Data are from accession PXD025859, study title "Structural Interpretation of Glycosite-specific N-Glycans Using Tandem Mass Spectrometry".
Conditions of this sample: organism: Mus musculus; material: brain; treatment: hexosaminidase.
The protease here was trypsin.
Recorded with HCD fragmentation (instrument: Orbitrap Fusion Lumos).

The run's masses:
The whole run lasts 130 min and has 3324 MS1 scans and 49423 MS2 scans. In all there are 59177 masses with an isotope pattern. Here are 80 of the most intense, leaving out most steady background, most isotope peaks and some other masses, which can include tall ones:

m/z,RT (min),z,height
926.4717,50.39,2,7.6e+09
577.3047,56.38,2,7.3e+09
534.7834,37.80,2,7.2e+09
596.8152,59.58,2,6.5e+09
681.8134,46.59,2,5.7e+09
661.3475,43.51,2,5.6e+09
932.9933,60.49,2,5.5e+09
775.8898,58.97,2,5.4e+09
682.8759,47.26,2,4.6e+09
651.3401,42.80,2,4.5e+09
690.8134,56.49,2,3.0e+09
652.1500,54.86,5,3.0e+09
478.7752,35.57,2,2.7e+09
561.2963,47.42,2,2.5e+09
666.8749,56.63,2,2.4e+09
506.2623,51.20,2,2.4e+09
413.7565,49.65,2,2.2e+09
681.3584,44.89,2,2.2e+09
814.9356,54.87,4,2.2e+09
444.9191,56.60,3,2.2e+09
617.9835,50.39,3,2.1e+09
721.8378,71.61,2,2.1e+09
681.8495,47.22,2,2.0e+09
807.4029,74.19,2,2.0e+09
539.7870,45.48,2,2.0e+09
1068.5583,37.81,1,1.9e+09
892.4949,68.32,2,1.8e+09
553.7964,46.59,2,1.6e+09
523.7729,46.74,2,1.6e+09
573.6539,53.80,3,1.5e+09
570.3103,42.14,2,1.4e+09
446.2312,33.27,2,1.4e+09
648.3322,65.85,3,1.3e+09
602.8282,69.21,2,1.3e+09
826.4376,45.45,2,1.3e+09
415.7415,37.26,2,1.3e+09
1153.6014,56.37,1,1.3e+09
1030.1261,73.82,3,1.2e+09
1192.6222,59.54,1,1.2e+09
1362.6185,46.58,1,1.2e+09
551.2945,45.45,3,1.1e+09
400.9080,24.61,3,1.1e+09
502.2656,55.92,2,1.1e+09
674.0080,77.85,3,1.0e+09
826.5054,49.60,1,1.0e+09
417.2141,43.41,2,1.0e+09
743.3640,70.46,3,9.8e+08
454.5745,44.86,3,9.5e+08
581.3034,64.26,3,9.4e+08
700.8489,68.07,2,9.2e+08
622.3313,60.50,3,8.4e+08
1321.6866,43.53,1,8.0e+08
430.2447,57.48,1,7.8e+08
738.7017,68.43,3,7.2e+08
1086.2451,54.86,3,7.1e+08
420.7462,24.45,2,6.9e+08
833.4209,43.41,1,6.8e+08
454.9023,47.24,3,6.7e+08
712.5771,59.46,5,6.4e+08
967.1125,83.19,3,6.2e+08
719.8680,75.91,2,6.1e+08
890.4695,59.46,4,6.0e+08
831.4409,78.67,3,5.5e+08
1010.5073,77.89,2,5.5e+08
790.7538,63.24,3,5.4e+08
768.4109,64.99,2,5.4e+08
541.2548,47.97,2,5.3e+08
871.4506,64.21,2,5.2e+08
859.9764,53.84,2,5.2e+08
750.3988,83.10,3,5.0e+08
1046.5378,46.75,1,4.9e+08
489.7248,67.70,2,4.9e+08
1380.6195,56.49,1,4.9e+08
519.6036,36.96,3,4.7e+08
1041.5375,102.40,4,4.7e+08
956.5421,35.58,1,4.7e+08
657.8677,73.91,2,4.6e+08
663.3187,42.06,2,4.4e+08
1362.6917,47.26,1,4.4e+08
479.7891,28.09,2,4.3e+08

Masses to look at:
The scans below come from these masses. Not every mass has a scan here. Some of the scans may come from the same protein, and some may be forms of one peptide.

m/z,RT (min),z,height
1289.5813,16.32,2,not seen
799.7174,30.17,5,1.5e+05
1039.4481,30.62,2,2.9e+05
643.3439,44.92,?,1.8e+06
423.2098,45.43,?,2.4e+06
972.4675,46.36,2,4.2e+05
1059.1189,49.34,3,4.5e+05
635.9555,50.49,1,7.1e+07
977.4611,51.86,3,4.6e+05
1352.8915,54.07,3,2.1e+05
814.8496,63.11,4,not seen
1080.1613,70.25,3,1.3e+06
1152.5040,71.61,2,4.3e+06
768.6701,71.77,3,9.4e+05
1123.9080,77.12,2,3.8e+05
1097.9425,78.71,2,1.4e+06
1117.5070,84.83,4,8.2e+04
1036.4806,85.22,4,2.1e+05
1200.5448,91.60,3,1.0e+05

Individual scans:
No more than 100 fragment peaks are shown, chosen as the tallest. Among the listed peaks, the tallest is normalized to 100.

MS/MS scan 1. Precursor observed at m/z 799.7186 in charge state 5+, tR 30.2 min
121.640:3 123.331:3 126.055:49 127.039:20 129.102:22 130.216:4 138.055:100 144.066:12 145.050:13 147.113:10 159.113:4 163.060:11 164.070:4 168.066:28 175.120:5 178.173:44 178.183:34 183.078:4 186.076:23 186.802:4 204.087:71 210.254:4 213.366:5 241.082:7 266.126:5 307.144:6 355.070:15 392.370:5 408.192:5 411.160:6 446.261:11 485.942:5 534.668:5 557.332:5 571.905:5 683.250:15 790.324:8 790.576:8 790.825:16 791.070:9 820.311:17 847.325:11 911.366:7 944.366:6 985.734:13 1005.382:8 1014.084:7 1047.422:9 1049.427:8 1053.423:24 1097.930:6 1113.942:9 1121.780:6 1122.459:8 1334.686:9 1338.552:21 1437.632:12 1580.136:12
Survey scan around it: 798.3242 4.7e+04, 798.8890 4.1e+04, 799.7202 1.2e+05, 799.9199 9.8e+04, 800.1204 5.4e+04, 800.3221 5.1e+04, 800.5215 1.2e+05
Best candidate: RC(cam)NQTTGQC(cam)DC(cam)HVGYQGLHC(cam)DTC(cam)K plus an N-glycan near 1038 Da; its composition is open, taking the precursor as the M+1 isotope peak
Reliability: 0.90
Peaks accounted for:
- 129.102: y1-H2O
- 138.055: oxonium HexNAc fragment
- 144.066: oxonium HexNAc fragment
- 147.113: y1
- 168.066: oxonium HexNAc-2H2O
- 186.076: oxonium HexNAc-H2O
- 204.087: oxonium HexNAc
- 307.144: y2
- 408.192: y3
- 683.250: y5
- 790.324: Y1^4+
- 790.576: Y1^4+ isotope
- 790.825: Y1^4+ 2nd isotope
- 791.070: Y1^4+ 3rd isotope
- 820.311: y6
- 985.734: Y0^3+
- 1005.382: y16^2+
- 1053.423: Y1^3+
- 1097.930: y18^2+
- 1338.552: y11
- 1437.632: y12

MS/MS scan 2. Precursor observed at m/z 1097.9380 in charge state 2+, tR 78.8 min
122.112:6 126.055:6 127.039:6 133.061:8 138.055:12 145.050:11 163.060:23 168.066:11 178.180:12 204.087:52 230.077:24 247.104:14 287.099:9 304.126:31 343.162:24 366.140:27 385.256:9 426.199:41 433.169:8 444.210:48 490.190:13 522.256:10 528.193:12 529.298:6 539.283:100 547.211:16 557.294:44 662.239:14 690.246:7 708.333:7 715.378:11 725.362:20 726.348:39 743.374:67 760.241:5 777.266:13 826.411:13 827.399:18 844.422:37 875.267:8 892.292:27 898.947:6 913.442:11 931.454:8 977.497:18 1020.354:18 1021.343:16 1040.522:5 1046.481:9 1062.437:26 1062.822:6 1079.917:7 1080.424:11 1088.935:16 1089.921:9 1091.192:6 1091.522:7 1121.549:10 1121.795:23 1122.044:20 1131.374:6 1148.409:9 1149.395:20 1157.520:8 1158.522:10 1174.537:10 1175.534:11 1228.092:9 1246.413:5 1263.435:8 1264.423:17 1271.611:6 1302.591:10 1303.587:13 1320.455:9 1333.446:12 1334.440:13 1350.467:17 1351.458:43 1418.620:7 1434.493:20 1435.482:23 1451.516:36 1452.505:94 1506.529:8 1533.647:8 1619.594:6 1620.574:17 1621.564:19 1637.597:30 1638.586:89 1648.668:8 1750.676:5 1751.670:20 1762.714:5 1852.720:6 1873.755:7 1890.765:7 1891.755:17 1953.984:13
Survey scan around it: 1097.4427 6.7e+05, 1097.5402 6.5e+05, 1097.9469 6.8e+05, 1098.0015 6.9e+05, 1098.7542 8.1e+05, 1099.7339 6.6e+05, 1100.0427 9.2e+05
Best candidate: DNLTLWTSDQ(deam)QDDDGGEGNN
Reliability: 0.65
Alternative assignments: DNLTLWTSDQQ(deam)DDDGGEGNN [0.30]
Localization is not certain.
Peaks accounted for (first sequence):
- 133.061: y1
- 230.077: b2
- 247.104: y2
- 287.099: y3-NH3
- 304.126: y3
- 343.162: b3
- 426.199: b4-H2O
- 433.169: y4
- 444.210: b4
- 490.190: y5
- 529.298: a5
- 539.283: b5-H2O
- 547.211: y6
- 557.294: b5
- 662.239: y7
- 715.378: a6
- 725.362: b6-H2O
- 726.348: b6-NH3
- 743.374: b6
- 760.241: y8-NH3
- 777.266: y8
- 826.411: b7-H2O
- 827.399: b7-NH3
- 844.422: b7
- 875.267: y9-NH3
- 892.292: y9
- 913.442: b8-H2O
- 931.454: b8
- 1020.354: y10
- 1046.481: b9
- 1088.935: parent-H2O^2+
- 1149.395: y11
- 1157.520: b10-H2O
- 1158.522: b10-H2O isotope
- 1175.534: b10
- 1246.413: y12-H2O
- 1264.423: y12
- 1303.587: b11
- 1333.446: y13-H2O
- 1334.440: y13-NH3
- 1351.458: y13
- 1418.620: b12
- 1434.493: y14-H2O
- 1435.482: y14-NH3
- 1452.505: y14
- 1533.647: b13
- 1620.574: y15-H2O
- 1621.564: y15-NH3
- 1638.586: y15
- 1648.668: b14
- 1751.670: y16
- 1762.714: b16
- 1852.720: y17
- 1873.755: b17-H2O
- 1891.755: b17

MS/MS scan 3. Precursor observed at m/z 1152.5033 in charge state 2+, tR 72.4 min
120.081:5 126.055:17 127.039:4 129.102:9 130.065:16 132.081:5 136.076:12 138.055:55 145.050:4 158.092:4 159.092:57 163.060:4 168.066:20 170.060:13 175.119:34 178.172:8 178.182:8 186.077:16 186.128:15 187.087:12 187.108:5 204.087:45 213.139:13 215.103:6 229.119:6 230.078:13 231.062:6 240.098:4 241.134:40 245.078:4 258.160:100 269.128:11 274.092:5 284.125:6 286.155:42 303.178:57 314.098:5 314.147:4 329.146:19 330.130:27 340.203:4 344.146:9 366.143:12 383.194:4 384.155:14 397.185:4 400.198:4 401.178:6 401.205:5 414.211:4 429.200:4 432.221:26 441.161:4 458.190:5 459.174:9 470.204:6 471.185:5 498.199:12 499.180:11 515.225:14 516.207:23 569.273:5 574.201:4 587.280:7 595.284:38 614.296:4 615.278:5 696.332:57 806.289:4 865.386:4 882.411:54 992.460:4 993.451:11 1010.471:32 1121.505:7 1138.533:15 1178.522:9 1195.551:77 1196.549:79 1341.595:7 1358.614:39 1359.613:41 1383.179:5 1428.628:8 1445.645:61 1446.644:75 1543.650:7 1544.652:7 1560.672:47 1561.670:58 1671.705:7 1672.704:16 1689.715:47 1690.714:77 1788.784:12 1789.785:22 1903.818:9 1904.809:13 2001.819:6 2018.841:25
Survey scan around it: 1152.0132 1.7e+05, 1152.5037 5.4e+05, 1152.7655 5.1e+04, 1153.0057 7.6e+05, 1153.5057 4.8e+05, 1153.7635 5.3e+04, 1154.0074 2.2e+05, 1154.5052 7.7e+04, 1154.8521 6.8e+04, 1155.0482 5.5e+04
Best candidate: WVN(deam)DVEDSYGQQWTYEQR
Reliability: 0.98
Peaks accounted for:
- 136.076: imm Y
- 158.092: y1-NH3
- 159.092: imm W
- 175.119: y1
- 187.108: VN(deam)-CO internal
- 215.103: VN(deam) internal
- 229.119: VE internal
- 231.062: N(deam)D internal
- 245.078: ED internal
- 258.160: a2
- 286.155: b2
- 303.178: y2
- 314.147: GQQ internal
- 330.130: VN(deam)D internal
- 344.146: DVE internal
- 384.155: b3-NH3
- 401.178: b3
- 414.211: y3-H2O
- 429.200: VN(deam)DV internal
- 432.221: y3
- 459.174: N(deam)DVE internal
- 498.199: b4-H2O
- 499.180: b4-NH3
- 516.207: b4
- 587.280: a5
- 595.284: y4
- 615.278: b5
- 696.332: y5
- 865.386: y6-NH3
- 882.411: y6
- 992.460: y7-H2O
- 993.451: y7-NH3
- 1010.471: y7
- 1121.505: y8-NH3
- 1138.533: y8
- 1178.522: y9-NH3
- 1195.551: y9
- 1196.549: y9 isotope
- 1341.595: y10-NH3
- 1358.614: y10
- 1359.613: y10 isotope
- 1428.628: y11-NH3
- 1445.645: y11
- 1446.644: y11 isotope
- 1543.650: y12-NH3
- 1544.652: y12-NH3 isotope
- 1560.672: y12
- 1561.670: y12 isotope
- 1671.705: y13-H2O
- 1689.715: y13
- 1690.714: y13 isotope
- 1788.784: y14
- 1789.785: y14 isotope
- 1903.818: y15
- 1904.809: y15 isotope
- 2001.819: b16
- 2018.841: y16

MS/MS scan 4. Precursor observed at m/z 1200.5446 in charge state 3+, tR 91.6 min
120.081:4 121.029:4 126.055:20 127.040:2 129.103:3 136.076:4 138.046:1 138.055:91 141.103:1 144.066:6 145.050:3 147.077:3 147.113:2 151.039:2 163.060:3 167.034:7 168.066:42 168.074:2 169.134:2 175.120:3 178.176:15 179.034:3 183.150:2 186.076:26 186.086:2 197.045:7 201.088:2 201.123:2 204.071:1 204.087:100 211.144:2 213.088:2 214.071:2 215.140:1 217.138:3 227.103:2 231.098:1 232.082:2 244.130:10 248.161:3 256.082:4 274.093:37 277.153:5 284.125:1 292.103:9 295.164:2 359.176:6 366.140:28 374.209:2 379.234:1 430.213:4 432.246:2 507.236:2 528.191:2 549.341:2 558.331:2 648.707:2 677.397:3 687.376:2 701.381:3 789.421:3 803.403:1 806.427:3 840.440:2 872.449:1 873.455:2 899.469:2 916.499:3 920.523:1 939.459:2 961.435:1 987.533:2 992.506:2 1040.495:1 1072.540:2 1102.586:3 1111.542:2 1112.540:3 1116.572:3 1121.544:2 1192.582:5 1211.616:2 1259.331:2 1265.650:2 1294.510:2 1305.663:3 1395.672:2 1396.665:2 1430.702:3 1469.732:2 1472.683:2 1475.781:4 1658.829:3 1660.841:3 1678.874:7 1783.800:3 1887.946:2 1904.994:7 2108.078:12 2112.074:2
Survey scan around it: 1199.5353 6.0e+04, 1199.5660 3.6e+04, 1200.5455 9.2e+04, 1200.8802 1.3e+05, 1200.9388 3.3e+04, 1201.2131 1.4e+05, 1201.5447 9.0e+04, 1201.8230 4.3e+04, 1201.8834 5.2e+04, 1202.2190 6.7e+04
Best candidate: LMNAPLYLAEWQNITK with an N-glycan of about 1695 Da, composition not settled
Reliability: 0.90
Peaks accounted for:
- 129.103: y1-H2O
- 136.076: imm Y
- 138.055: oxonium HexNAc fragment
- 144.066: oxonium HexNAc fragment
- 147.113: y1
- 168.066: oxonium HexNAc-2H2O
- 183.150: PL-CO internal
- 186.076: oxonium HexNAc-H2O
- 186.086: NA internal
- 201.088: AE internal
- 204.087: oxonium HexNAc
- 211.144: PL internal
- 215.140: IT internal
- 217.138: a2
- 248.161: y2
- 274.093: oxonium NeuAc-H2O
- 277.153: LY internal
- 292.103: oxonium NeuAc
- 359.176: b3
- 366.140: oxonium HexHexNAc
- 374.209: PLY internal
- 430.213: b4
- 528.191: oxonium Hex2HexNAc
- 558.331: PLYLA internal
- 789.421: y6
- 803.403: b7
- 899.469: b8-NH3
- 916.499: b8
- 987.533: b9
- 1102.586: y9
- 1116.572: b10
- 1265.650: y10
- 1430.702: b12
- 1475.781: y12
- 1660.841: y14
- 1904.994: Y0
- 2108.078: Y1

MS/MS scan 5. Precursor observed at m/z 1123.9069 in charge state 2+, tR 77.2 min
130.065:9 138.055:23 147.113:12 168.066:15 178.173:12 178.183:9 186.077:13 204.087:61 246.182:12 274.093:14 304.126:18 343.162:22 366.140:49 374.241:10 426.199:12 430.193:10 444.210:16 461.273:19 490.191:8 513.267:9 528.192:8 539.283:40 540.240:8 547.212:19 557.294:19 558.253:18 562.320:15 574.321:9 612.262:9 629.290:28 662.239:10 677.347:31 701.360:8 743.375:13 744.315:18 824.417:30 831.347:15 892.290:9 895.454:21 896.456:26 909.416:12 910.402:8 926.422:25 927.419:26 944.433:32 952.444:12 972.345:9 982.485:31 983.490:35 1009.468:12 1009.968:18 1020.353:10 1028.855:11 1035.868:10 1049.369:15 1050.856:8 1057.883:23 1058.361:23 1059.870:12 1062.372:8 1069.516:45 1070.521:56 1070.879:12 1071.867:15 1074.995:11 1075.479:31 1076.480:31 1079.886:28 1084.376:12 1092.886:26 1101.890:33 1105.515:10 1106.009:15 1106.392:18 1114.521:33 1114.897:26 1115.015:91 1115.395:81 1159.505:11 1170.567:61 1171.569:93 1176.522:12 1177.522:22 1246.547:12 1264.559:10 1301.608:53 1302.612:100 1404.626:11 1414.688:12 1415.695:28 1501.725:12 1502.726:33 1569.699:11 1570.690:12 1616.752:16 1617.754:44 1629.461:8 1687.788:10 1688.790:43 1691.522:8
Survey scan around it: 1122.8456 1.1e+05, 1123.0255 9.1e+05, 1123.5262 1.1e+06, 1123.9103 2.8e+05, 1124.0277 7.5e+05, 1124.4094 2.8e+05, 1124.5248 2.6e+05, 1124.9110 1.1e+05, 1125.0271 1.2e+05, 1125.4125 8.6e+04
Best candidate: DNLTLWTSDQQDDDGGEGNN and an iron(III) ion in place of three protons (+52.911 Da), position not fixed by the fragments
Reliability: 0.40
Peaks accounted for:
- 304.126: y3
- 343.162: b3
- 426.199: b4-H2O
- 444.210: b4
- 490.191: y5
- 539.283: b5-H2O
- 547.212: y6
- 557.294: b5
- 662.239: y7
- 743.375: b6
- 892.290: y9
- 1020.353: y10
- 1114.897: parent-H2O^2+
- 1115.395: parent-NH3^2+

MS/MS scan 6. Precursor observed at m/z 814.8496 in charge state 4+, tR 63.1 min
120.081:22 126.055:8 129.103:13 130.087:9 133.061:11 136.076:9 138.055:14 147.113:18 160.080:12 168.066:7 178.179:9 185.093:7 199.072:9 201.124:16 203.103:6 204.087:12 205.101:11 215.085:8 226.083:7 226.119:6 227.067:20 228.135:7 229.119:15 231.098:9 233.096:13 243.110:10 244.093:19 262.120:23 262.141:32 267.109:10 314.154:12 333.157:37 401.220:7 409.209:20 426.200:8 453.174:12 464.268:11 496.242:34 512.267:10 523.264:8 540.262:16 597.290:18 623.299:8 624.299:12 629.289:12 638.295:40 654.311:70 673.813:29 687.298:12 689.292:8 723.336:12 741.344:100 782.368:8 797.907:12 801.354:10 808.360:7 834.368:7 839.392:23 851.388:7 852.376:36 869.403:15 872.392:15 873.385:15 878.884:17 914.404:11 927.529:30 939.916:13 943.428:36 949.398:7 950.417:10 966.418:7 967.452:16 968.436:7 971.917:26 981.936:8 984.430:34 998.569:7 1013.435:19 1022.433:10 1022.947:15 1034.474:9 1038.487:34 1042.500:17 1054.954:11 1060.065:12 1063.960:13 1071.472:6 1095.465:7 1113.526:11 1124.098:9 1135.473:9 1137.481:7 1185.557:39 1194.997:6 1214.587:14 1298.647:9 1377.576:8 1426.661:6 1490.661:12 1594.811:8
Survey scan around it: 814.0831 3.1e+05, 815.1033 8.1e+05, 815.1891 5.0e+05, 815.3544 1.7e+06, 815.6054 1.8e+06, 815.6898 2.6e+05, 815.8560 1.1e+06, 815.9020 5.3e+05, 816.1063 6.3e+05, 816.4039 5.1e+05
Best candidate: MTVAHM(ox)WFDNQIHEADTTEN(deam)QSGVSFDK with an M+1 precursor
Reliability: 0.40
Alternative assignments: MTVAHM(ox)WFDNQIHEADTTEN(deam)Q(deam)SGVSFDK [0.15]
Deamidation and a 13C precursor both add about 1 Da.
Peaks accounted for (first sequence):
- 120.081: imm F
- 129.103: y1-H2O
- 130.087: y1-NH3
- 147.113: y1
- 205.101: a2
- 215.085: b2-H2O
- 233.096: b2
- 262.141: y2
- 314.154: b3-H2O
- 409.209: y3
- 453.174: HEAD internal
- 496.242: y4
- 512.267: a5
- 540.262: b5
- 623.299: b6-CH4SO
- 624.299: b6-CH4SO isotope
- 687.298: b6
- 689.292: b11^2+
- 873.385: b7
- 878.884: b14^2+
- 914.404: b15^2+
- 939.916: y17^2+
- 971.917: b16^2+
- 1013.435: b17-H2O^2+
- 1022.433: b17^2+
- 1063.960: b18-H2O^2+
- 1071.472: b9-CH4SO
- 1135.473: b9
- 1137.481: b19^2+
- 1194.997: b20^2+
- 1377.576: b11
- 1426.661: b12-CH4SO
- 1490.661: b12

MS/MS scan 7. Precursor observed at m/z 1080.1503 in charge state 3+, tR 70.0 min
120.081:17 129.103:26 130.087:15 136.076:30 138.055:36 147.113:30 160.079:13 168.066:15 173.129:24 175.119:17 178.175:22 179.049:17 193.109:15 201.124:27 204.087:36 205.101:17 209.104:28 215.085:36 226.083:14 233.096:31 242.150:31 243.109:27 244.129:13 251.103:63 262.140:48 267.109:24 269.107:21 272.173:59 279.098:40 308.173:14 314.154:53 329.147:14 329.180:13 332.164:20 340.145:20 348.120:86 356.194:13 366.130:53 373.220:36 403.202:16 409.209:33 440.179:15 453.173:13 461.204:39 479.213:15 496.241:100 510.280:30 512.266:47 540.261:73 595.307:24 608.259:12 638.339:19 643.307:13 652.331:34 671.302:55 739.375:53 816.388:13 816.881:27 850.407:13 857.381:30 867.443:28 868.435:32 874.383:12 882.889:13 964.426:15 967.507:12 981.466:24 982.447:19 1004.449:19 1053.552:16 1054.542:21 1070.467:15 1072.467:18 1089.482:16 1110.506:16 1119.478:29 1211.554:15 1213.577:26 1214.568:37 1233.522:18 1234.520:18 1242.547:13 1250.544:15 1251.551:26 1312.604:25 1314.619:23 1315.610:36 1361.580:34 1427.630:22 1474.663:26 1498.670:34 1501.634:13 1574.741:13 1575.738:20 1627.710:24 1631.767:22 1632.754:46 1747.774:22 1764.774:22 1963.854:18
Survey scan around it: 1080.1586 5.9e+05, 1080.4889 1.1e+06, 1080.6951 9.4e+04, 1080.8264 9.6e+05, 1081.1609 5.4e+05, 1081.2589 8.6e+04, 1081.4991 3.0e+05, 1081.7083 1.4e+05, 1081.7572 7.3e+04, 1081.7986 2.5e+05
Best candidate: MTVAHMWFDNQIHEADTTENQSGVSFDK
Reliability: 0.99
Peaks accounted for:
- 120.081: imm F
- 129.103: y1-H2O
- 130.087: y1-NH3
- 147.113: y1
- 173.129: TV-CO internal
- 201.124: TV internal
- 205.101: a2
- 209.104: AH internal
- 215.085: b2-H2O
- 233.096: b2
- 242.150: QI internal
- 243.109: NQ internal
- 244.129: y2-H2O
- 262.140: y2
- 267.109: HE internal
- 269.107: HM internal
- 308.173: VAH internal
- 314.154: b3-H2O
- 332.164: b3
- 340.145: AHM internal
- 356.194: NQI internal
- 403.202: b4
- 409.209: y3
- 453.173: HEAD internal
- 479.213: y4-NH3
- 496.241: y4
- 512.266: a5
- 540.261: b5
- 595.307: y5
- 608.259: b10-H2O^2+
- 643.307: a6
- 652.331: y6
- 671.302: b6
- 857.381: b7
- 874.383: y16-NH3^2+
- 882.889: y16^2+
- 981.466: y9
- 1004.449: b8
- 1110.506: y10
- 1119.478: b9
- 1211.554: y11
- 1233.522: b10
- 1234.520: b10 isotope
- 1250.544: b21^2+
- 1312.604: y12
- 1361.580: b11
- 1427.630: y13
- 1474.663: b12
- 1498.670: y14
- 1627.710: y15
- 1764.774: y16
Likely also present: DYSLQIQNVDVTDDGPYTC(cam)SVQTQHTPR, charge 3, m/z 1079.83; its peaks: y1 175.119, y2 272.173, b2 279.098, b3 366.130, y3 373.220, y4 510.280, y5 638.339, y7 867.443, y9 1053.552, y10 1213.577, y11 1314.619, y13 1574.741, y14 1631.767

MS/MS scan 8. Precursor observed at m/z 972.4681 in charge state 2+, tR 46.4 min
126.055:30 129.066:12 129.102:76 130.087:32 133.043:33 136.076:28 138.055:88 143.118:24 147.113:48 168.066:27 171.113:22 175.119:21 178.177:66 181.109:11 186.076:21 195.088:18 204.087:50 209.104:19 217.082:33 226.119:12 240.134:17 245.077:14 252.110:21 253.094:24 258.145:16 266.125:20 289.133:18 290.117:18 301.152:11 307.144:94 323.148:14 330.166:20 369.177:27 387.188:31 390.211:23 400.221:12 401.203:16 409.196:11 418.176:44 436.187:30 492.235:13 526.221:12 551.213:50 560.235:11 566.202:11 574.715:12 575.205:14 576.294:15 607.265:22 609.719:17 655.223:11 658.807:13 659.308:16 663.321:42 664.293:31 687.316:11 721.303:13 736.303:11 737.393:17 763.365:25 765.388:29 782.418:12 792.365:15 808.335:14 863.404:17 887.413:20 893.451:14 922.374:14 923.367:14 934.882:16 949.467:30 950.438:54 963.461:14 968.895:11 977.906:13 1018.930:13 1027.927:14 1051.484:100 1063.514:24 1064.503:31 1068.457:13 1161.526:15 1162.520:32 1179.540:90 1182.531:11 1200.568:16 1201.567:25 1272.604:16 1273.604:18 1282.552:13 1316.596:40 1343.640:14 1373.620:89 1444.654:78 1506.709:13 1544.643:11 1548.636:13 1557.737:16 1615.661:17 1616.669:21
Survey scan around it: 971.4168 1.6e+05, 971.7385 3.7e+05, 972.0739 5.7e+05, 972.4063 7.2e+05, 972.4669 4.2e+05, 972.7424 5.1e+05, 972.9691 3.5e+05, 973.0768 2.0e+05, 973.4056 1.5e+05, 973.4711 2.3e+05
Best candidate: AVSELAGHQTSAESWGTGR
Reliability: 0.99
Peaks accounted for:
- 143.118: a2
- 171.113: b2
- 175.119: y1
- 240.134: b3-H2O
- 258.145: b3
- 266.125: AGH internal
- 323.148: GHQ internal
- 330.166: SEL internal
- 369.177: b4-H2O
- 387.188: b4
- 390.211: y4
- 401.203: SELA internal
- 576.294: y5
- 658.807: y12^2+
- 659.308: y12^2+ isotope
- 663.321: y6
- 687.316: y13^2+
- 737.393: a8
- 765.388: b8
- 792.365: y7
- 863.404: y8
- 887.413: y17^2+
- 893.451: b9
- 950.438: y9
- 963.461: parent-H2O^2+
- 1051.484: y10
- 1063.514: b11-H2O
- 1064.503: b11-NH3
- 1161.526: y11-H2O
- 1162.520: y11-NH3
- 1179.540: y11
- 1316.596: y12
- 1373.620: y13
- 1444.654: y14
- 1557.737: y15

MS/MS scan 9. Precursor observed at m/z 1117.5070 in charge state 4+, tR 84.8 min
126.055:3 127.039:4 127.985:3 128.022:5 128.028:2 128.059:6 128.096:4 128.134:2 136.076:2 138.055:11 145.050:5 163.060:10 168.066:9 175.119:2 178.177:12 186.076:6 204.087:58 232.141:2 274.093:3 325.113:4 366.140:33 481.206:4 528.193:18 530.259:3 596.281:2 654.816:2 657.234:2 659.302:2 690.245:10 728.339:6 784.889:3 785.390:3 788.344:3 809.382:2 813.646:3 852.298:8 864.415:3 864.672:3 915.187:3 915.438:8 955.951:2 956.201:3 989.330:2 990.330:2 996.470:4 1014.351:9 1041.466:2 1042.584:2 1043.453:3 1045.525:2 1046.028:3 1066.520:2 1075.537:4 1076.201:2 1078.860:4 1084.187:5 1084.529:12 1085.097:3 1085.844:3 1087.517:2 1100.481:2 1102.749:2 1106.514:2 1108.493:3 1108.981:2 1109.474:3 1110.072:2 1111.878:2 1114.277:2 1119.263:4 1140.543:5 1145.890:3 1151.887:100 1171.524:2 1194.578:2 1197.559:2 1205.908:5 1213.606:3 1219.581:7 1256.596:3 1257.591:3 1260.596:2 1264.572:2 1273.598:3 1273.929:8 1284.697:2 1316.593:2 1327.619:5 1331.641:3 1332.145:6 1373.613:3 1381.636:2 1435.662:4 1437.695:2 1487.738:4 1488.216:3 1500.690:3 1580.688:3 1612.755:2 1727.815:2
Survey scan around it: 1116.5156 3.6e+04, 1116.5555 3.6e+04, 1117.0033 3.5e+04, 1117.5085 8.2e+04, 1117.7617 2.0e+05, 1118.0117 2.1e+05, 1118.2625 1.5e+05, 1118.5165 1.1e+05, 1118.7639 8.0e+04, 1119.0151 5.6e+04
Best candidate: DDLHPTLPAGQYFLN(HexNAc2Hex5)ITYNYPVHSFDGR
Reliability: 0.90
Peaks accounted for:
- 136.076: imm Y
- 138.055: oxonium HexNAc fragment
- 168.066: oxonium HexNAc-2H2O
- 175.119: y1
- 186.076: oxonium HexNAc-H2O
- 204.087: oxonium HexNAc
- 232.141: y2
- 366.140: oxonium HexHexNAc
- 481.206: b4
- 528.193: oxonium Hex2HexNAc
- 530.259: y9-H2O^2+
- 596.281: y10^2+
- 654.816: b12^2+
- 728.339: b13^2+
- 784.889: b14^2+
- 785.390: b14^2+ isotope
- 1084.187: Y0^3+
- 1084.529: Y0^3+ isotope
- 1087.517: b19^2+
- 1151.887: Y1^3+
- 1219.581: Y2^3+
- 1273.598: Y3^3+
- 1273.929: Y3^3+ isotope
- 1327.619: Y4^3+
- 1381.636: Y5^3+
- 1437.695: b13-H2O

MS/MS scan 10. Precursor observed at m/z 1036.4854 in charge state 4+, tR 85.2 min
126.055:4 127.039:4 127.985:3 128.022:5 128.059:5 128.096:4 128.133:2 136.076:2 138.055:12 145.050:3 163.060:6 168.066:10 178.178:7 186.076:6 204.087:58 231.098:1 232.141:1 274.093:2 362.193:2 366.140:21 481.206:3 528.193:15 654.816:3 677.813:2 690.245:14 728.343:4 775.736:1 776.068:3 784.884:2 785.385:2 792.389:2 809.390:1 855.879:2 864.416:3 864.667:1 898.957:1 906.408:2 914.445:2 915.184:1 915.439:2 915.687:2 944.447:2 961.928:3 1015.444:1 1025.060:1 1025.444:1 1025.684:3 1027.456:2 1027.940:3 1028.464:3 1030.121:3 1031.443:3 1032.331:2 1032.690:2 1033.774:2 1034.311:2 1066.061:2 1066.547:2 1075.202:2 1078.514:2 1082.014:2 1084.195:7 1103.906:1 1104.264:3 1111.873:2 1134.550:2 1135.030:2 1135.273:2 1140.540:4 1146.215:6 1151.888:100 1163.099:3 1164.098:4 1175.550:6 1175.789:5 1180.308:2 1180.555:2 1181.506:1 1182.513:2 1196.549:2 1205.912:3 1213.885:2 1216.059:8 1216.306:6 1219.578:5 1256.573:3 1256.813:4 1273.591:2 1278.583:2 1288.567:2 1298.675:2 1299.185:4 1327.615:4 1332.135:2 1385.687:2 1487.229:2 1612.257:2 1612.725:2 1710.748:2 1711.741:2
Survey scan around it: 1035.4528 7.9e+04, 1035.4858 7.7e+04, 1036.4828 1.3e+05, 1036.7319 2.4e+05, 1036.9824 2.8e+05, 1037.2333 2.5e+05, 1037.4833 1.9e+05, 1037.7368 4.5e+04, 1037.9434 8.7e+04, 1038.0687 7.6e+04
Best candidate: DDLHPTLPAGQYFLNITYNYPVHSFDGR plus an N-glycan near 892 Da; its composition is open
Reliability: 0.90
Peaks accounted for:
- 136.076: imm Y
- 138.055: oxonium HexNAc fragment
- 168.066: oxonium HexNAc-2H2O
- 186.076: oxonium HexNAc-H2O
- 204.087: oxonium HexNAc
- 232.141: y2
- 366.140: oxonium HexHexNAc
- 481.206: b4
- 528.193: oxonium Hex2HexNAc
- 654.816: b12^2+
- 677.813: y11^2+
- 728.343: b13^2+
- 792.389: b7
- 914.445: y8
- 1084.195: Y0^3+
- 1151.888: Y1^3+
- 1219.578: Y2^3+
- 1273.591: Y3^3+
- 1327.615: Y4^3+
- 1385.687: y24^2+

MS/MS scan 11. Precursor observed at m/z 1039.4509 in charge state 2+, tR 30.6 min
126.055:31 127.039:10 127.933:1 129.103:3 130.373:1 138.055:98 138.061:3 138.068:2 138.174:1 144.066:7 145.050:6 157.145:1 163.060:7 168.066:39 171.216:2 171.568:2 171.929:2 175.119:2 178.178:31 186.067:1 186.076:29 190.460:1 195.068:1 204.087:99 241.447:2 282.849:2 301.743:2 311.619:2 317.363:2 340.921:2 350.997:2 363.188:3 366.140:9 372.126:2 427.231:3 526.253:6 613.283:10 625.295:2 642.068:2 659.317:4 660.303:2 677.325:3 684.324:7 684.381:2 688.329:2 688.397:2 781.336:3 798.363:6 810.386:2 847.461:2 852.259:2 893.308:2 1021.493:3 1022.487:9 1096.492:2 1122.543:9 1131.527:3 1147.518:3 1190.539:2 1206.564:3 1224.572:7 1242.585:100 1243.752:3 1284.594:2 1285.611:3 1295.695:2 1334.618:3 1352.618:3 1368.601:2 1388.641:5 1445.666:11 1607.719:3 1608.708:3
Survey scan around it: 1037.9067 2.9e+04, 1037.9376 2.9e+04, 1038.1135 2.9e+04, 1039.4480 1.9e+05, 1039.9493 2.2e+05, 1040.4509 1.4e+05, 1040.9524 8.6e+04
Best candidate: AGIN(HexNAc2Hex3Fuc1)ASYSEK
Reliability: 0.90
Peaks accounted for:
- 129.103: y1-H2O
- 138.055: oxonium HexNAc fragment
- 144.066: oxonium HexNAc fragment
- 168.066: oxonium HexNAc-2H2O
- 186.076: oxonium HexNAc-H2O
- 204.087: oxonium HexNAc
- 363.188: y3
- 366.140: oxonium HexHexNAc
- 427.231: b5
- 526.253: y4
- 613.283: y5
- 659.317: b7-H2O
- 660.303: b7-NH3
- 677.325: b7
- 684.324: y6
- 781.336: y7-NH3
- 798.363: y7
- 1242.585: Y1
- 1388.641: Y1+Fuc
- 1445.666: Y2
- 1607.719: Y3

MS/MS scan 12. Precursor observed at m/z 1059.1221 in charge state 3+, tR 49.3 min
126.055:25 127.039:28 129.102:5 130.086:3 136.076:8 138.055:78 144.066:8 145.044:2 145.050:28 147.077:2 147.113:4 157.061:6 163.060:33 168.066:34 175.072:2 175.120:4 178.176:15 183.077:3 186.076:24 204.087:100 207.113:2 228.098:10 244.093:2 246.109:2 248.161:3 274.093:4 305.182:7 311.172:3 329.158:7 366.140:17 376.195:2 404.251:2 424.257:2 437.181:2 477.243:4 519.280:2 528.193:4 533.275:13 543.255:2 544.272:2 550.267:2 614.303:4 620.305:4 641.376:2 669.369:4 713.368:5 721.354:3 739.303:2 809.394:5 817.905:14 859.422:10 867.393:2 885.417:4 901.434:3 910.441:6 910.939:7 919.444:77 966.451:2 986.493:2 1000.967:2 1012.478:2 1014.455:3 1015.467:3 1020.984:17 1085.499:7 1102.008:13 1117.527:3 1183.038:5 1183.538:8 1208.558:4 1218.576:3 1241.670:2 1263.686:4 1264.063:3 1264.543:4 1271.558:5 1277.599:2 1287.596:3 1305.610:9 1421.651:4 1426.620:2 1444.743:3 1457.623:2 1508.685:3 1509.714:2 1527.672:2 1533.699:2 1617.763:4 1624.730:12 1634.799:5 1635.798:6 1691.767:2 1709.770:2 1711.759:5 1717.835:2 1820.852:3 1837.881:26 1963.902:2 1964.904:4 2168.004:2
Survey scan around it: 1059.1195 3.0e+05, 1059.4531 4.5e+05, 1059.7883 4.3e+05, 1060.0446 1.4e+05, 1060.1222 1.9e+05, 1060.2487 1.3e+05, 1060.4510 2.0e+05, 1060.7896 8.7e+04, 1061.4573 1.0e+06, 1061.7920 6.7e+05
Best candidate: RGDLNINMTSPMGTK plus an N-glycan near 1541 Da; its composition is open
Reliability: 0.90
Peaks accounted for:
- 129.102: y1-H2O
- 130.086: y1-NH3
- 138.055: oxonium HexNAc fragment
- 144.066: oxonium HexNAc fragment
- 147.113: y1
- 168.066: oxonium HexNAc-2H2O
- 186.076: oxonium HexNAc-H2O
- 204.087: oxonium HexNAc
- 248.161: y2
- 305.182: y3
- 329.158: b3
- 366.140: oxonium HexHexNAc
- 528.193: oxonium Hex2HexNAc
- 533.275: y5
- 543.255: b10-NH3^2+
- 620.305: y6
- 641.376: a6
- 669.369: b6
- 721.354: y7
- 817.905: Y0^2+
- 919.444: Y1^2+
- 1020.984: Y2^2+
- 1085.499: b10-NH3
- 1102.008: Y3^2+
- 1183.038: Y4^2+
- 1183.538: Y4^2+ isotope
- 1264.063: Y5^2+
- 1634.799: Y0
- 1635.798: Y0 isotope
- 1837.881: Y1

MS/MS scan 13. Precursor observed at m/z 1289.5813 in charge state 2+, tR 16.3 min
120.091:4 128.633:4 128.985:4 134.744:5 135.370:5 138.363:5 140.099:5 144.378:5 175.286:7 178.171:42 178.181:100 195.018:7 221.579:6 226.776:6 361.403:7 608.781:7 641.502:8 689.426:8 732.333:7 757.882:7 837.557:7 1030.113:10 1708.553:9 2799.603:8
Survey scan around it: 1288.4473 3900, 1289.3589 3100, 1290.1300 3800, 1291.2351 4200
Best candidate: not identified

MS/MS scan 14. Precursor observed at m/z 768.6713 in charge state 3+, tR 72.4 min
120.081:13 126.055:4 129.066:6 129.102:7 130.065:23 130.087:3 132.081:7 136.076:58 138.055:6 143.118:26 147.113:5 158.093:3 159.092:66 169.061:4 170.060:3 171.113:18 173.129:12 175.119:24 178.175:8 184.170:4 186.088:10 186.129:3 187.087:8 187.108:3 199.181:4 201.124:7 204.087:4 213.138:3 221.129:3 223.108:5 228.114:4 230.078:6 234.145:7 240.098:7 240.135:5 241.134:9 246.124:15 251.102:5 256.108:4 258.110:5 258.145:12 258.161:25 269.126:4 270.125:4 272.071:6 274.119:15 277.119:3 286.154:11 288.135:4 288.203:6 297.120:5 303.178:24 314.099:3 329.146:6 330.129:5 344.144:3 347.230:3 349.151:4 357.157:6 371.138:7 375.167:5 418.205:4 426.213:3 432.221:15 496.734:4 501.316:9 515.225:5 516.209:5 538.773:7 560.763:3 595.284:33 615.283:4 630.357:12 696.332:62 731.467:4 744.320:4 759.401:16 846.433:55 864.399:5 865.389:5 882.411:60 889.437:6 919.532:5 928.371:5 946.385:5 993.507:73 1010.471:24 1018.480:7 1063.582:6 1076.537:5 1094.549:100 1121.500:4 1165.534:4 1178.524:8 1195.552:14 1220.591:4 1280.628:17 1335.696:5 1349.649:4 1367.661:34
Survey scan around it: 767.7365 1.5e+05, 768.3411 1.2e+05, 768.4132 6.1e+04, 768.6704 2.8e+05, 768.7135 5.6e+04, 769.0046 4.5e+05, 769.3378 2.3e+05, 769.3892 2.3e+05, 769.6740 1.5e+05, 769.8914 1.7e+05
The same neutral mass as scan 3, in a different charge state and at about the same time. Shared peaks include that scan's y1, y2, y3, y4, y5, y6, y7 and y9.
Best candidate: WVN(deam)DVEDSYGQQWTYEQR
Reliability: 0.95
Peaks accounted for:
- 136.076: imm Y
- 158.093: y1-NH3
- 159.092: imm W
- 175.119: y1
- 258.161: a2
- 286.154: b2
- 303.178: y2
- 330.129: VN(deam)D internal
- 344.144: DVE internal
- 349.151: YGQ internal
- 432.221: y3
- 496.734: y7-H2O^2+
- 516.209: b4
- 560.763: y8-H2O^2+
- 595.284: y4
- 615.283: b5
- 696.332: y5
- 744.320: b6
- 864.399: y6-H2O
- 865.389: y6-NH3
- 882.411: y6
- 928.371: b8-H2O
- 946.385: b8
- 1010.471: y7
- 1121.500: y8-NH3
- 1178.524: y9-NH3
- 1195.552: y9

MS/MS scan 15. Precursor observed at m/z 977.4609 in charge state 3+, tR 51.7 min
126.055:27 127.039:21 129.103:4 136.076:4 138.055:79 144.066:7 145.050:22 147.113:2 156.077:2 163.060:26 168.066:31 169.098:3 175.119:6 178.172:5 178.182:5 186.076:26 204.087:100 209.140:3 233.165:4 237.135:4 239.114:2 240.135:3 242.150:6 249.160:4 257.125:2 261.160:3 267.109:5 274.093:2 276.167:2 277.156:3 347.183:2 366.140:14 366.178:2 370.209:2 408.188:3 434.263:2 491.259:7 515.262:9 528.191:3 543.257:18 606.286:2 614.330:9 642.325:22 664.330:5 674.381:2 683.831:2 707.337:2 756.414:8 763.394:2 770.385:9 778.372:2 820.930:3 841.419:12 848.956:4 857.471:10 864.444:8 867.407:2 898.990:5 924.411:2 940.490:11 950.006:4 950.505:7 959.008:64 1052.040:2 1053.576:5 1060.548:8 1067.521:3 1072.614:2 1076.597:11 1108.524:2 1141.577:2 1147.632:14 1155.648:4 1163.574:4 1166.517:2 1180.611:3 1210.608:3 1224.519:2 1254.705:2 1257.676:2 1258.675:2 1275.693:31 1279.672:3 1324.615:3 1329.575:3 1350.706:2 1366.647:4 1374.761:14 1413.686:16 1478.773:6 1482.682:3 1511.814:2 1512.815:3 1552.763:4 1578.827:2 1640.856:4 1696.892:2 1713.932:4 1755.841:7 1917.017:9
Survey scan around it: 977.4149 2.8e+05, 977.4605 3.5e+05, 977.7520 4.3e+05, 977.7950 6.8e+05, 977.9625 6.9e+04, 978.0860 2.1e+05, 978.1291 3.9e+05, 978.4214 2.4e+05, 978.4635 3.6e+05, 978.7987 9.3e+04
Best candidate: YLEHVQAVITVN(HexNAc2Hex5)ATR
Reliability: 0.90
Peaks accounted for:
- 136.076: imm Y
- 138.055: oxonium HexNAc fragment
- 144.066: oxonium HexNAc fragment
- 168.066: oxonium HexNAc-2H2O
- 175.119: y1
- 186.076: oxonium HexNAc-H2O
- 204.087: oxonium HexNAc
- 209.140: HV-CO internal
- 237.135: HV internal
- 239.114: EH-CO internal
- 249.160: a2
- 267.109: EH internal
- 276.167: y2
- 277.156: b2
- 366.140: oxonium HexHexNAc
- 366.178: EHV internal
- 515.262: a4
- 528.191: oxonium Hex2HexNAc
- 543.257: b4
- 614.330: a5
- 642.325: b5
- 770.385: b6
- 841.419: b7
- 857.471: Y0^2+
- 940.490: b8
- 959.008: Y1^2+
- 1053.576: b9
- 1060.548: Y2^2+
- 1072.614: y10
- 1141.577: Y3^2+
- 1350.706: b12-NH3
- 1713.932: Y0
- 1917.017: Y1

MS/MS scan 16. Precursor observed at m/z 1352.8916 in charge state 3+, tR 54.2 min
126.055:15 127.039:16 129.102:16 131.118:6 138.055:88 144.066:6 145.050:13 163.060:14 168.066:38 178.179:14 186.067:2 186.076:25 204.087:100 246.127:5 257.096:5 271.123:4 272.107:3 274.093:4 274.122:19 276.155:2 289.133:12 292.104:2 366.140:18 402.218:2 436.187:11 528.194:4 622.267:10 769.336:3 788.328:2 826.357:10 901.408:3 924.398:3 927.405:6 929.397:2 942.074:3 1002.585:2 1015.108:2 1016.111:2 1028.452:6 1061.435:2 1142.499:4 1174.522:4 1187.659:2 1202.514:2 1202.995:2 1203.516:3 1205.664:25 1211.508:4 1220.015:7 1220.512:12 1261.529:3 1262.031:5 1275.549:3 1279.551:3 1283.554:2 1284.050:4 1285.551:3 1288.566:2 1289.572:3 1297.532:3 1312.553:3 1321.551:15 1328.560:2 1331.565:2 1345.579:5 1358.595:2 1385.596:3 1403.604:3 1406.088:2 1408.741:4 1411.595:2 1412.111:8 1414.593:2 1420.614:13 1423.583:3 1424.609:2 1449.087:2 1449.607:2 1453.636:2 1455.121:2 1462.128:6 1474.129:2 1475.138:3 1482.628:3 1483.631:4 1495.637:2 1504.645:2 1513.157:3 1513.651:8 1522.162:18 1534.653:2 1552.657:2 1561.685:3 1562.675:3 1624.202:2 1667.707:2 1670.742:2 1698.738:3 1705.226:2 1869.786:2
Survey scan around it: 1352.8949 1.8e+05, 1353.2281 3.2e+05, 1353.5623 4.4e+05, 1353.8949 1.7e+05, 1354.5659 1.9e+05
Best candidate: IC(cam)KPESGEC(cam)INC(cam)LHNTTGFWC(cam)EK, glycosylated (about 1216 Da of glycan, composition uncertain)
Reliability: 0.90
Peaks accounted for:
- 129.102: y1-H2O
- 138.055: oxonium HexNAc fragment
- 144.066: oxonium HexNAc fragment
- 168.066: oxonium HexNAc-2H2O
- 186.076: oxonium HexNAc-H2O
- 204.087: oxonium HexNAc
- 246.127: a2
- 274.122: b2
- 276.155: y2
- 289.133: C(cam)K internal
- 366.140: oxonium HexHexNAc
- 402.218: b3
- 436.187: y3
- 528.194: oxonium Hex2HexNAc
- 622.267: y4
- 769.336: y5
- 826.357: y6
- 901.408: b8
- 927.405: y7
- 1015.108: Y1^3+
- 1028.452: y8
- 1061.435: b9
- 1142.499: y9
- 1174.522: b10
- 1211.508: y20-NH3^2+
- 1220.015: y20^2+
- 1220.512: y20^2+ isotope
- 1275.549: y21-NH3^2+
- 1279.551: y10
- 1284.050: y21^2+
- 1288.566: b11
- 1289.572: b11 isotope
- 1420.614: Y0^2+
- 1522.162: Y1^2+
- 1534.653: y12-H2O
- 1552.657: y12
- 1561.685: b13
- 1562.675: b13 isotope
- 1670.742: a14
- 1698.738: b14

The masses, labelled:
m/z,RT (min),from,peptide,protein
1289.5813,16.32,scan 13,unknown,-
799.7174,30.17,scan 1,"RC(cam)NQTTGQC(cam)DC(cam)HVGYQGLHC(cam)DTC(cam)K, glycosylated (about 1038 Da of glycan, composition uncertain), taking the precursor as the M+1 isotope peak",Megf9
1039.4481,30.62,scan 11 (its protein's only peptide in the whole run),AGIN(HexNAc2Hex3Fuc1)ASYSEK,Igf2r (rests on one peptide)
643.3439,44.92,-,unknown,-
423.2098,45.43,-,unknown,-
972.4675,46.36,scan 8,AVSELAGHQTSAESWGTGR,Rpl4
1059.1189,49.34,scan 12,"RGDLNINMTSPMGTK with an N-glycan of about 1541 Da, composition not settled",Pcsk2
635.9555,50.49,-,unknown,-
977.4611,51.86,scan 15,YLEHVQAVITVN(HexNAc2Hex5)ATR,Pcsk2
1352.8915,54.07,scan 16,"IC(cam)KPESGEC(cam)INC(cam)LHNTTGFWC(cam)EK, glycosylated (about 1216 Da of glycan, composition uncertain)",Megf9
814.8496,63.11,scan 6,MTVAHM(ox)WFDNQIHEADTTEN(deam)QSGVSFDK with an M+1 precursor (only a guess),"Atp1a1, if the peptide is right"
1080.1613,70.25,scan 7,MTVAHMWFDNQIHEADTTENQSGVSFDK,Atp1a1
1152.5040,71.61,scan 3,WVN(deam)DVEDSYGQQWTYEQR,Atp1a1
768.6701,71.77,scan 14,WVN(deam)DVEDSYGQQWTYEQR,Atp1a1
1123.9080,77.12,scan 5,DNLTLWTSDQQDDDGGEGNN with an iron(III) ion in place of three protons (+52.911 Da) (unlocalised) (only a guess),"Ywhag, if the peptide is right"
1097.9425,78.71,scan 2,DNLTLWTSDQ(deam)QDDDGGEGNN (site uncertain),Ywhag
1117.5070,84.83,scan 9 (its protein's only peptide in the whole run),DDLHPTLPAGQYFLN(HexNAc2Hex5)ITYNYPVHSFDGR,Tmem30a (rests on one peptide)
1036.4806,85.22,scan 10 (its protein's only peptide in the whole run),DDLHPTLPAGQYFLNITYNYPVHSFDGR carrying about 892 Da of N-glycan of unsettled composition,Tmem30a (rests on one peptide)
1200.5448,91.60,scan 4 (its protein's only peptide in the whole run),"LMNAPLYLAEWQNITK, glycosylated (about 1695 Da of glycan, composition uncertain)",Slc3a2 (rests on one peptide)

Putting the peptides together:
- Scans 1 and 16: 2 peptides of Multiple epidermal growth factor-like domains protein 9 (Megf9, Q8BH27). These scans cover residues 214-237 and 412-434 of its 600 residues.
- Scans 3, 7 and 14: 2 peptides of Sodium/potassium-transporting ATPase subunit alpha-1 (Atp1a1, Q8VDN2). These scans cover residues 386-413 and 894-911 of its 1023 residues. Scan 6 may belong here too.
- Scans 12 and 15: 2 peptides of Neuroendocrine convertase 2 (Pcsk2, P21661). These scans cover residues 502-531 of its 637 residues.